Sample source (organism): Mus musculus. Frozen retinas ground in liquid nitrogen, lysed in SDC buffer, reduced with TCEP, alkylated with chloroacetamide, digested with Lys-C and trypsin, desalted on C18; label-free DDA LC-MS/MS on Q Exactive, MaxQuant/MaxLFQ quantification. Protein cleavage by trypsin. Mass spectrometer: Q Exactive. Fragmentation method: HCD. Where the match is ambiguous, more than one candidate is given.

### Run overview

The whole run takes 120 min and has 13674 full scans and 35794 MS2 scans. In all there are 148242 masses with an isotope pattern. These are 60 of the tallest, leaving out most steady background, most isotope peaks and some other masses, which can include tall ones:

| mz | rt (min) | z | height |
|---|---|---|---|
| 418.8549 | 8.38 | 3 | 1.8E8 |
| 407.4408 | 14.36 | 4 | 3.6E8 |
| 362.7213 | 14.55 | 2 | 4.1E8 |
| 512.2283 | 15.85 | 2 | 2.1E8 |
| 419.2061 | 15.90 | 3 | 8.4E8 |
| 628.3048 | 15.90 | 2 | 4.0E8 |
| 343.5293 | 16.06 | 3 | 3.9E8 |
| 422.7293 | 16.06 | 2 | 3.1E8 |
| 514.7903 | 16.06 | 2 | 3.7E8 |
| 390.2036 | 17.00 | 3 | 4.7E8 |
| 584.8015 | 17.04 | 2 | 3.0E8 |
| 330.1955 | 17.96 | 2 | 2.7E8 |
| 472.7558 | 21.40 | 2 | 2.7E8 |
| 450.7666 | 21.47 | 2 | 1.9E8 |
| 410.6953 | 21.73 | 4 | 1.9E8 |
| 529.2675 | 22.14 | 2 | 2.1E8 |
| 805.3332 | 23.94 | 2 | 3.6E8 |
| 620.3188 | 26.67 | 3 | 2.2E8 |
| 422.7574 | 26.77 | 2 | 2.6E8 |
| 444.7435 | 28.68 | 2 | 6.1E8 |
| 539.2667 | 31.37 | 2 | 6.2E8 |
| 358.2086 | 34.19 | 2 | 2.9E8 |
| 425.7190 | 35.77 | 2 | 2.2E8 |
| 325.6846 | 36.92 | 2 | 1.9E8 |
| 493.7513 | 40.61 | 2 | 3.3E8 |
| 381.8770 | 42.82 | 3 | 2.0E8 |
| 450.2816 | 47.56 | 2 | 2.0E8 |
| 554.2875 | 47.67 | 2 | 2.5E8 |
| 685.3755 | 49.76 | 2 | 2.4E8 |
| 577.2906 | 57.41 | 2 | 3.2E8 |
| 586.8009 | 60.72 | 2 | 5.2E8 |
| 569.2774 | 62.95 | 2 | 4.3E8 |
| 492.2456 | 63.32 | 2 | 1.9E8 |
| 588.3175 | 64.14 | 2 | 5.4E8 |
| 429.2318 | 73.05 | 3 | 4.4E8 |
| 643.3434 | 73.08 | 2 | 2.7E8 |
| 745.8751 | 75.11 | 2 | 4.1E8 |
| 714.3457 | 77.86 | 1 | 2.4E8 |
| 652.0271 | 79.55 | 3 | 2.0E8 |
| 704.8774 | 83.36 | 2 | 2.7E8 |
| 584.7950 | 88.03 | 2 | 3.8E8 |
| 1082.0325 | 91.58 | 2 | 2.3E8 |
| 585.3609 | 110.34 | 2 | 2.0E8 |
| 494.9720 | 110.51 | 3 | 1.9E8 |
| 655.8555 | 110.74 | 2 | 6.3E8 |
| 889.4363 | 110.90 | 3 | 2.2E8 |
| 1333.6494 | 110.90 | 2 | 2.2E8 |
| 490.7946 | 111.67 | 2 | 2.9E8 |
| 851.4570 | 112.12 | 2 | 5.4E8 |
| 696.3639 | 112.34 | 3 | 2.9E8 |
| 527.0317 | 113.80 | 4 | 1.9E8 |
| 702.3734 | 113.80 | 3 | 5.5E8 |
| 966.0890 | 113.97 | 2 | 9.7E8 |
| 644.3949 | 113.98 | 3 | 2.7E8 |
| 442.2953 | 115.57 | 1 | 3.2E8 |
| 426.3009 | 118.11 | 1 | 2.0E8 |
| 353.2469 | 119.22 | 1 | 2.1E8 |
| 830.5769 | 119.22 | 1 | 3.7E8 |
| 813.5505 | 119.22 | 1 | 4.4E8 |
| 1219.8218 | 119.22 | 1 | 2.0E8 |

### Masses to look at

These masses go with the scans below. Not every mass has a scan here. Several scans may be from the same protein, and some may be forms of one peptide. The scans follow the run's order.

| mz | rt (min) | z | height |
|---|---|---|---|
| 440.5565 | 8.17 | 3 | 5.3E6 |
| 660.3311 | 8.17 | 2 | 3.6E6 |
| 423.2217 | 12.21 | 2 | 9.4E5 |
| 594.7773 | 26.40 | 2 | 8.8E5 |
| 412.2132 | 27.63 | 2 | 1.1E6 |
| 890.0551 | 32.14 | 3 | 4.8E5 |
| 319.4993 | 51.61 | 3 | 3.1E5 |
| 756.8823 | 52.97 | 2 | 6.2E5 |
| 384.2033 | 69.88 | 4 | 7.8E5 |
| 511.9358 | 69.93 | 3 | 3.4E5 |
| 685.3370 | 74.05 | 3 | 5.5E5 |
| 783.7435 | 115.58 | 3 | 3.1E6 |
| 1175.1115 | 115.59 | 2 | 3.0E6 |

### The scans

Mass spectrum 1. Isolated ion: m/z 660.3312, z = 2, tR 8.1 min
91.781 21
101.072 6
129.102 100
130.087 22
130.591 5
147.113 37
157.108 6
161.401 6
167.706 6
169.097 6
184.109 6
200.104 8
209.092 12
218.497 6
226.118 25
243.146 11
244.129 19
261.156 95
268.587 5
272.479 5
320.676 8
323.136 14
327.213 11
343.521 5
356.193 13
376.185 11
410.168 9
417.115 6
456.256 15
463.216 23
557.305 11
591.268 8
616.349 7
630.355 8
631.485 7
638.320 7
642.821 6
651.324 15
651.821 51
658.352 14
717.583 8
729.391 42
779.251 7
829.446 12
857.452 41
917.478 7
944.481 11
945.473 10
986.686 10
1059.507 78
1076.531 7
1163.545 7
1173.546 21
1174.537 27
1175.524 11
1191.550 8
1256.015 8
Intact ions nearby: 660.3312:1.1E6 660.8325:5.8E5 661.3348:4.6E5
Interpretation: RAVETTAQSDNK
P(correct): 0.99
From: V-type proton ATPase catalytic subunit A (Atp6v1a, P50516)
Fragment annotation: 147.113 y(1), 261.156 y(2), 376.185 y(3), 463.216 y(4), 591.268 y(5), 1163.545 y(11), 327.213 b(3), 456.256 b(4), 557.305 b(5), 658.352 b(6), 729.391 b(7), 857.452 b(8), 944.481 b(9), 1059.507 b(10), 1173.546 b(11), 129.102 y(1)-H2O, 130.087 y(1)-NH3, 243.146 y(2)-H2O, 244.129 y(2)-NH3, 320.676 b(6)-H2O(2+), 356.193 b(7)-H2O(2+), 630.355 a(6), 651.324 parent-H2O(2+), 651.821 parent-NH3(2+), 200.104 int(AQ), 101.072 imm Q

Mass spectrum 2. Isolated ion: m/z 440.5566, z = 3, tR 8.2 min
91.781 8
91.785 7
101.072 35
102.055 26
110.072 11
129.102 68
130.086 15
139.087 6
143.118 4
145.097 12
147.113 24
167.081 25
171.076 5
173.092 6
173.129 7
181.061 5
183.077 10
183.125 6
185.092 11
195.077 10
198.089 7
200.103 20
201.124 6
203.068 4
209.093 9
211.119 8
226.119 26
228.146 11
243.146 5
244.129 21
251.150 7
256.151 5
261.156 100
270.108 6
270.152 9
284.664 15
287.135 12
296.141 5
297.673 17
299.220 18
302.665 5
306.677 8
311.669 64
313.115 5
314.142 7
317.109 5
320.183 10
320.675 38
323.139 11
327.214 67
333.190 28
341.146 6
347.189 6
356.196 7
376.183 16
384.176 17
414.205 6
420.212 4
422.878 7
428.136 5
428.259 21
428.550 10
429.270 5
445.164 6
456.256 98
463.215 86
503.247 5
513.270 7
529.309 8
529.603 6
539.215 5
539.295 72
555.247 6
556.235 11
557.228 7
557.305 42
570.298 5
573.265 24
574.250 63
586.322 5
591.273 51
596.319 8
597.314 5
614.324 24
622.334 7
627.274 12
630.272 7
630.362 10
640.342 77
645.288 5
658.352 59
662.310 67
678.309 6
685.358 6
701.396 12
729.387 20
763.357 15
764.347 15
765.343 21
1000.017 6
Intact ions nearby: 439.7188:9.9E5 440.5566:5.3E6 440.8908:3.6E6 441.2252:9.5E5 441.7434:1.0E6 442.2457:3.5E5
Same neutral mass as scan 1, in a different charge state and at about the same time. Recurring here: scan 1's b(5), b(6), b(7), y(1), y(2), y(3), y(4) and y(5).
Interpretation: RAVETTAQSDNK
P(correct): 0.99
From: V-type proton ATPase catalytic subunit A (Atp6v1a, P50516)
Fragment annotation: 147.113 y(1), 261.156 y(2), 376.183 y(3), 463.215 y(4), 591.273 y(5), 296.141 y(5)(2+), 662.310 y(6), 763.357 y(7), 228.146 b(2), 327.214 b(3), 456.256 b(4), 557.305 b(5), 658.352 b(6), 729.387 b(7), 129.102 y(1)-H2O, 130.086 y(1)-NH3, 243.146 y(2)-H2O, 244.129 y(2)-NH3, 573.265 y(5)-H2O, 574.250 y(5)-NH3, 287.135 y(5)-H2O(2+), 645.288 y(6)-NH3, 211.119 b(2)-NH3, 539.295 b(5)-H2O, 270.152 b(5)-H2O(2+), 640.342 b(6)-H2O, 320.675 b(6)-H2O(2+), 356.196 b(7)-H2O(2+), 299.220 a(3), 428.259 a(4), 529.309 a(5), 701.396 a(7), 145.097 int(TA-CO), 173.092 int(TA), 200.103 int(AQ), 203.068 int(SD), 317.109 int(SDN), 445.164 int(QSDN), 101.072 imm Q, 102.055 imm E

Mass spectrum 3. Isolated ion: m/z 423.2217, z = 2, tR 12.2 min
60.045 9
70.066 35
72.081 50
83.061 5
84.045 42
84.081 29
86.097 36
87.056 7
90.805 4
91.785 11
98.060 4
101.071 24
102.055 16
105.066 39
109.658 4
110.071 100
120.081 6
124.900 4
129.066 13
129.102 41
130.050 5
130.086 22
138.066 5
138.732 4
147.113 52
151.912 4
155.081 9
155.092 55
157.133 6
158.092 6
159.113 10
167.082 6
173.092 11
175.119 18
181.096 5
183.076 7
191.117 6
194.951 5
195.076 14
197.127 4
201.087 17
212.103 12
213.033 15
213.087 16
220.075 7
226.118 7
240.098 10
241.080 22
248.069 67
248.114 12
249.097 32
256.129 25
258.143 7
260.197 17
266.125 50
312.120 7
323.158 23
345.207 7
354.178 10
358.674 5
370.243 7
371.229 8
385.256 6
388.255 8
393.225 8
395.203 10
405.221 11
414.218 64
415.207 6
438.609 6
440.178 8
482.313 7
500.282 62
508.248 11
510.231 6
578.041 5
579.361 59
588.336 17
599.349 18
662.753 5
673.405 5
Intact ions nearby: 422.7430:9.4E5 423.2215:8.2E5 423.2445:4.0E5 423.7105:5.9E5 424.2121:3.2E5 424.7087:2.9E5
Interpretation: QEAEQLK
P(correct): 0.70
Not ruled out: something else (0.30)
From: Guanine nucleotide-binding protein G(I)/G(S)/G(T) subunit beta-1 (Gnb1, P62874) (or a close relative), if the peptide is right
Fragment annotation: 147.113 y(1), 260.197 y(2), 388.255 y(3), 588.336 y(5), 129.102 y(1)-H2O, 130.086 y(1)-NH3, 370.243 y(3)-H2O, 371.229 y(3)-NH3, 240.098 b(2)-H2O, 241.080 b(2)-NH3, 312.120 b(3)-NH3, 440.178 b(4)-H2O, 101.071 a(1), 414.218 parent-H2O(2+), 84.045 imm E-H2O, 84.081 imm K-NH3, 86.097 imm L/I, 102.055 imm E

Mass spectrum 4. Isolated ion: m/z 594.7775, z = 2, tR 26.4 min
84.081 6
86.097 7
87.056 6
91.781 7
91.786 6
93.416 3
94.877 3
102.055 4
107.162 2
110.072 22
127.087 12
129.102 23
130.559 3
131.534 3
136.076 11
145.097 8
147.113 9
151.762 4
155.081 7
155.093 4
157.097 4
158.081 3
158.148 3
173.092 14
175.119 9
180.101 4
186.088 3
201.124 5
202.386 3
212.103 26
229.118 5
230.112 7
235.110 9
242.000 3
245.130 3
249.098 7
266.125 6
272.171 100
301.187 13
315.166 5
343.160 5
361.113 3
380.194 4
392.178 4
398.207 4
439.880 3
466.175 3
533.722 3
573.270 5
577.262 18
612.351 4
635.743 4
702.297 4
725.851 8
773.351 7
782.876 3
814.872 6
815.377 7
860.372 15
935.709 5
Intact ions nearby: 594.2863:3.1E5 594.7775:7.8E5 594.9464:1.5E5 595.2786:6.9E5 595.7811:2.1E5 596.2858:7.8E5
Interpretation: ATGVSAEDADPR
P(correct): 0.99
From: Oxidation resistance protein 1 (Oxr1, Q4KMM3)
Fragment annotation: 175.119 y(1), 272.171 y(2), 573.270 y(5), 702.297 y(6), 773.351 y(7), 860.372 y(8), 173.092 b(2), 230.112 b(3), 155.081 b(2)-H2O, 212.103 b(3)-H2O, 398.207 b(5)-H2O, 145.097 a(2), 129.102 int(GV-CO), 157.097 int(GV), 315.166 int(GVSA), 102.055 imm E

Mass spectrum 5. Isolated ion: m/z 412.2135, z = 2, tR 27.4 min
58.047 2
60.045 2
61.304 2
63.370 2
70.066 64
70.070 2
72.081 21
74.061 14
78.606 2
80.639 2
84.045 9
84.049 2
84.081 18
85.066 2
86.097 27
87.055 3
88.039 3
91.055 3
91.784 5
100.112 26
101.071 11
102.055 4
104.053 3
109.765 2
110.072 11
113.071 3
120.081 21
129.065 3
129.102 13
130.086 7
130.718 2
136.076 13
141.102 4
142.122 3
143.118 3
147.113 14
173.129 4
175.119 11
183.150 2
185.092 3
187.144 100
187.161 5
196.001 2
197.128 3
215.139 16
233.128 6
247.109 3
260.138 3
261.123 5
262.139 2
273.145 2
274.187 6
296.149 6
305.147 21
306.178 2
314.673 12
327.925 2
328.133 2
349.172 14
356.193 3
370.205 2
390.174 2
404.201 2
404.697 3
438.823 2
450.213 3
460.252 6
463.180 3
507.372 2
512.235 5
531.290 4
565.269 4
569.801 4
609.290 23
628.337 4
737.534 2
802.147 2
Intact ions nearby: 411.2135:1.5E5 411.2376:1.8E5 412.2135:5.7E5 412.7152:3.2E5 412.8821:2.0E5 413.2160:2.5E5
Interpretation: TIPYSDK
P(correct): 0.99
From: MICOS complex subunit Mic60 (Immt, Q8CAQ8)
Fragment annotation: 147.113 y(1), 262.139 y(2), 349.172 y(3), 512.235 y(4), 609.290 y(5), 305.147 y(5)(2+), 215.139 b(2), 129.102 y(1)-H2O, 130.086 y(1)-NH3, 197.128 b(2)-H2O, 74.061 a(1), 187.144 a(2), 233.128 int(PY-CO), 261.123 int(PY), 463.180 int(PYSD), 60.045 imm S, 70.066 imm P, 84.081 imm K-NH3, 86.097 imm L/I, 88.039 imm D, 136.076 imm Y

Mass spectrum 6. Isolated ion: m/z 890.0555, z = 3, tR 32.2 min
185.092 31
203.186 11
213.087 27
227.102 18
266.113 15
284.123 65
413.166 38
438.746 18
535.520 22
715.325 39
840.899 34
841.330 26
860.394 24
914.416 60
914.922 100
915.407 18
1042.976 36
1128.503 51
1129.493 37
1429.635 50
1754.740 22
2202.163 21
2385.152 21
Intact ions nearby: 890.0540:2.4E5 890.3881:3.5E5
Interpretation: DPAEGN[Deamidated]GAQPEATPGDGDKPEETQEK
P(correct): 0.50
Not ruled out: DPAEGNGAQ[Deamidated]PEATPGDGDKPEETQEK (0.10); something else (0.40)
From: Neutral alpha-glucosidase AB (Ganab, Q8BHN3), if the peptide is right
Fragment annotation for the leading candidate: 860.394 y(7), 1429.635 y(13), 715.325 y(13)(2+), 914.416 y(17)(2+), 1128.503 y(22)(2+), 213.087 b(2), 284.123 b(3), 413.166 b(4), 841.330 b(9), 266.113 b(3)-H2O, 185.092 a(2), 227.102 int(PE), 914.922 y(17)(2+) iso1

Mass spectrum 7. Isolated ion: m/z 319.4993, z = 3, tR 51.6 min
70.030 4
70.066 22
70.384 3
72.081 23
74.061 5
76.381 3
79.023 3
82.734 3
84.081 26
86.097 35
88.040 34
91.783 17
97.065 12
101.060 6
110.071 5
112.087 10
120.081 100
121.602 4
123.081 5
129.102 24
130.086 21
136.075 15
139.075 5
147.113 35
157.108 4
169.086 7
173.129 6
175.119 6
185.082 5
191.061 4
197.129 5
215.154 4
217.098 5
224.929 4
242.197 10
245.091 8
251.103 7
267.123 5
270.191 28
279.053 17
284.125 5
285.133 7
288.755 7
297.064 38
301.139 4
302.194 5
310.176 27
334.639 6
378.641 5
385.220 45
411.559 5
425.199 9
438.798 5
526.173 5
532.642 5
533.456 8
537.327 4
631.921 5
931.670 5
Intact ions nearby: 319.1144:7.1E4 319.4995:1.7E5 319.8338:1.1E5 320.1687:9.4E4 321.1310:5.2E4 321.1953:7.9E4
Interpretation: RLDFDYK
P(correct): 0.95
From: Endophilin-A1 (Sh3gl2, Q62420) (or a close relative)
Fragment annotation: 147.113 y(1), 74.061 y(1)(2+), 310.176 y(2), 425.199 y(3), 270.191 b(2), 385.220 b(3), 129.102 y(1)-H2O, 130.086 y(1)-NH3, 242.197 a(2), 84.081 imm K-NH3, 86.097 imm L/I, 88.040 imm D, 112.087 imm R-NH3, 120.081 imm F, 136.075 imm Y

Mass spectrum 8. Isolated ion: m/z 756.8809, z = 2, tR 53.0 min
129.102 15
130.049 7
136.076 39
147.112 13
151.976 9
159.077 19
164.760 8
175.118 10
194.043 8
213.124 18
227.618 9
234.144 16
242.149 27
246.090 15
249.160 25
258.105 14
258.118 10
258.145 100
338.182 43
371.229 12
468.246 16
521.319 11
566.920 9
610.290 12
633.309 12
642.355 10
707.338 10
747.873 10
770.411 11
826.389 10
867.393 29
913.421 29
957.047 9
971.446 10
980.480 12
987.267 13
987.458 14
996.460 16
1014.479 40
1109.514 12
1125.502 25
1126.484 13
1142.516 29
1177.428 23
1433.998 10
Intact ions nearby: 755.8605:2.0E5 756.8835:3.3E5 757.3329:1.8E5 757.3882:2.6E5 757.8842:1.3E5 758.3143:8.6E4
Interpretation: TGVIQTSTEQSFSK
P(correct): 0.99
From: Microtubule-associated protein 2 (Map2, P20357)
Fragment annotation: 147.112 y(1), 234.144 y(2), 468.246 y(4), 826.389 y(7), 913.421 y(8), 1014.479 y(9), 1142.516 y(10), 159.077 b(2), 258.145 b(3), 371.229 b(4), 129.102 y(1)-H2O, 707.338 y(6)-H2O, 996.460 y(9)-H2O, 1125.502 y(10)-NH3, 770.411 b(8)-H2O, 747.873 parent-H2O(2+), 242.149 int(IQ)

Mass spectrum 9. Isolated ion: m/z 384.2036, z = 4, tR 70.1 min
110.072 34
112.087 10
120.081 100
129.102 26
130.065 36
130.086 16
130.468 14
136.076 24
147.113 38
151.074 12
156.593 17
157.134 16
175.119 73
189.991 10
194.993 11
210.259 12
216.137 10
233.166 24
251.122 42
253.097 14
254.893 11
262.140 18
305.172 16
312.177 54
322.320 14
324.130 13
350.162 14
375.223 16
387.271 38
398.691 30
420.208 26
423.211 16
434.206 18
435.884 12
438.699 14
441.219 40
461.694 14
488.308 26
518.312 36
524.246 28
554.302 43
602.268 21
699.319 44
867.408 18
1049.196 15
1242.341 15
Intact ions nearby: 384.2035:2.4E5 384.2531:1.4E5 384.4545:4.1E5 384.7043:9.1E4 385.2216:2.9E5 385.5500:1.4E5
Interpretation: PSRDWGPALLEHR
P(correct): 0.99
From: Sodium- and chloride-dependent glycine transporter 1 (Slc6a9, P28571)
Fragment annotation: 175.119 y(1), 312.177 y(2), 156.593 y(2)(2+), 441.219 y(3), 554.302 y(4), 699.319 b(6), 350.162 b(6)(2+), 398.691 b(7)(2+), 867.408 b(8), 434.206 b(8)(2+), 423.211 y(3)-H2O, 110.072 imm H, 112.087 imm R-NH3

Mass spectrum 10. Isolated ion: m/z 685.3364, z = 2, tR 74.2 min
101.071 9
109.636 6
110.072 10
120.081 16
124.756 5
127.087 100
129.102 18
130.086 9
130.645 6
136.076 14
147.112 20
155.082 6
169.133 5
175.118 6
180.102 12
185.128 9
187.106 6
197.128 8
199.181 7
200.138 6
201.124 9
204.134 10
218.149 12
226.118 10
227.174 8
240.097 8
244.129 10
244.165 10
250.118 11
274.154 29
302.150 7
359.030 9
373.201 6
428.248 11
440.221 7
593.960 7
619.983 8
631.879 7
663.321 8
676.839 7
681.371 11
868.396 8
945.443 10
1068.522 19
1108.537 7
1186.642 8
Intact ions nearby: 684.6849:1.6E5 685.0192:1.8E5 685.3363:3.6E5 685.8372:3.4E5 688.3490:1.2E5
Interpretation: none found

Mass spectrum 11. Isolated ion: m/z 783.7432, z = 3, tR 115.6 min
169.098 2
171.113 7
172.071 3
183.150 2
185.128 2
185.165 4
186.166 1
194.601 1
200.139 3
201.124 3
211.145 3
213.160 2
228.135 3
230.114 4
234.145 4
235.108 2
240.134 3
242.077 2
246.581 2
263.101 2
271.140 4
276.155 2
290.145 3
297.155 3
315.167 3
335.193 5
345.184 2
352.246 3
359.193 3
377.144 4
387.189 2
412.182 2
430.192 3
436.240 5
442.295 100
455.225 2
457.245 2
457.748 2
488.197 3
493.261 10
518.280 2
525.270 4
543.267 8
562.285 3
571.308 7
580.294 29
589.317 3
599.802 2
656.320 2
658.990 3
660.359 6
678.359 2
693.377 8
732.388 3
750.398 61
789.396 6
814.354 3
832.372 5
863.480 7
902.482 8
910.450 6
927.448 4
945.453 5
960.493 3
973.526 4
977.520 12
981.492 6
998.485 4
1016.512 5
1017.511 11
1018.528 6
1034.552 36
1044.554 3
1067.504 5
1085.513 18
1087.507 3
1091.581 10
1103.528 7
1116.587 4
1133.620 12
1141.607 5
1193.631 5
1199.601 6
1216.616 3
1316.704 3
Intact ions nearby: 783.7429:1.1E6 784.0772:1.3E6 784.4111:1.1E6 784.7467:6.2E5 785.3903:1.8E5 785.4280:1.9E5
Interpretation: GLGSDLDSSLASLVGNLGISGTTSK
P(correct): 0.99
From: Clathrin coat assembly protein AP180 (Snap91, Q61548)
Fragment annotation: 234.145 y(2), 335.193 y(3), 436.240 y(4), 493.261 y(5), 580.294 y(6), 693.377 y(7), 750.398 y(8), 863.480 y(9), 977.520 y(10), 1034.552 y(11), 1133.620 y(12), 171.113 b(2), 228.135 b(3), 315.167 b(4), 430.192 b(5), 832.372 b(9), 945.453 b(10), 1103.528 b(12), 1216.616 b(13), 562.285 y(6)-H2O, 732.388 y(8)-H2O, 960.493 y(10)-NH3, 1017.511 y(11)-NH3, 1116.587 y(12)-NH3, 1316.704 y(14)-NH3, 297.155 b(4)-H2O, 412.182 b(5)-H2O, 525.270 b(6)-H2O, 814.354 b(9)-H2O, 927.448 b(10)-H2O, 998.485 b(11)-H2O, 1085.513 b(12)-H2O, 200.139 a(3), 172.071 int(GN), 185.128 int(LA), 185.165 int(LV-CO), 201.124 int(SL), 213.160 int(LV), 271.140 int(VGN), 359.193 int(SSLA)

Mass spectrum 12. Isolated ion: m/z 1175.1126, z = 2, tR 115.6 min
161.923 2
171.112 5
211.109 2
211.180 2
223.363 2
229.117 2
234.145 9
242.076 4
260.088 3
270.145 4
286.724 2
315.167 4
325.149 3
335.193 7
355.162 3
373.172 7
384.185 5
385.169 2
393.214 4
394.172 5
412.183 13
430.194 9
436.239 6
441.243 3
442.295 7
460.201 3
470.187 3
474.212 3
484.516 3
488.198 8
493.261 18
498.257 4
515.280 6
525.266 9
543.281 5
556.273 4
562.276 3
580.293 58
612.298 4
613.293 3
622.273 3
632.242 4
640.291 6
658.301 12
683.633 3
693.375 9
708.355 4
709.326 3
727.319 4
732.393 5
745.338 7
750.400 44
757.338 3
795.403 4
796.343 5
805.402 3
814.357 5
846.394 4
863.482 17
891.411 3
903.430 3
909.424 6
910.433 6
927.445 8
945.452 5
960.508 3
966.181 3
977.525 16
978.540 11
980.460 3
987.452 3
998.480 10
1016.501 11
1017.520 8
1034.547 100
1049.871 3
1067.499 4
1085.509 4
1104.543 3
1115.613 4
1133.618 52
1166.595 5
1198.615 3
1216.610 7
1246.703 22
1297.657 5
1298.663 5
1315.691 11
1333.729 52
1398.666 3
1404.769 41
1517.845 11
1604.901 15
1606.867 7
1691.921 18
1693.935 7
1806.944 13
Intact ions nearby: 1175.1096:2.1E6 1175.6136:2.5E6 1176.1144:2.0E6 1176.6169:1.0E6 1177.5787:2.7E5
Same neutral mass as scan 11, in a different charge state and at about the same time. Shared peaks include scan 11's y(5), y(6), y(7), y(8), y(9), y(10), y(11) and y(12).
Interpretation: GLGSDLDSSLASLVGNLGISGTTSK
P(correct): 0.99
From: Clathrin coat assembly protein AP180 (Snap91, Q61548)
Fragment annotation: 234.145 y(2), 335.193 y(3), 436.239 y(4), 493.261 y(5), 580.293 y(6), 693.375 y(7), 750.400 y(8), 863.482 y(9), 977.525 y(10), 1034.547 y(11), 1133.618 y(12), 1246.703 y(13), 1333.729 y(14), 1404.769 y(15), 1517.845 y(16), 1604.901 y(17), 1691.921 y(18), 1806.944 y(19), 960.508 y(20)(2+), 171.112 b(2), 315.167 b(4), 430.194 b(5), 543.281 b(6), 658.301 b(7), 745.338 b(8), 945.452 b(10), 1016.501 b(11), 1216.610 b(13), 1315.691 b(14), 562.276 y(6)-H2O, 732.393 y(8)-H2O, 1017.520 y(11)-NH3, 1115.613 y(12)-H2O, 412.183 b(5)-H2O, 525.266 b(6)-H2O, 640.291 b(7)-H2O, 727.319 b(8)-H2O, 814.357 b(9)-H2O, 927.445 b(10)-H2O, 998.480 b(11)-H2O, 1085.509 b(12)-H2O, 1297.657 b(14)-H2O, 515.280 a(6), 1166.595 parent-NH3(2+), 229.117 int(DL), 242.076 int(GSD-H2O), 260.088 int(GSD), 373.172 int(LGSD), 1298.663 b(14)-H2O iso1

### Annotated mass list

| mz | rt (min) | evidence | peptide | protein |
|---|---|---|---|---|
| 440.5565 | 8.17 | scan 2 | RAVETTAQSDNK | Atp6v1a |
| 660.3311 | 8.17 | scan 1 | RAVETTAQSDNK | Atp6v1a |
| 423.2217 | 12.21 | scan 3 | QEAEQLK (uncertain) | Gnb1 (or a close relative), if the peptide is right |
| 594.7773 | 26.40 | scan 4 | ATGVSAEDADPR | Oxr1 |
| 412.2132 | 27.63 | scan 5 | TIPYSDK | Immt |
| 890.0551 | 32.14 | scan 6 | DPAEGN[Deamidated]GAQPEATPGDGDKPEETQEK (uncertain) | Ganab, if the peptide is right |
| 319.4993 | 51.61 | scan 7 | RLDFDYK | Sh3gl2 (or a close relative) |
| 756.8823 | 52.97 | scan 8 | TGVIQTSTEQSFSK | Map2 |
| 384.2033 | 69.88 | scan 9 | PSRDWGPALLEHR | Slc6a9 |
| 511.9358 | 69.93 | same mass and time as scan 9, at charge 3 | PSRDWGPALLEHR | Slc6a9 |
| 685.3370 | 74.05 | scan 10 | no label | - |
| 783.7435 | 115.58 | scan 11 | GLGSDLDSSLASLVGNLGISGTTSK | Snap91 |
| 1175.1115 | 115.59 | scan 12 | GLGSDLDSSLASLVGNLGISGTTSK | Snap91 |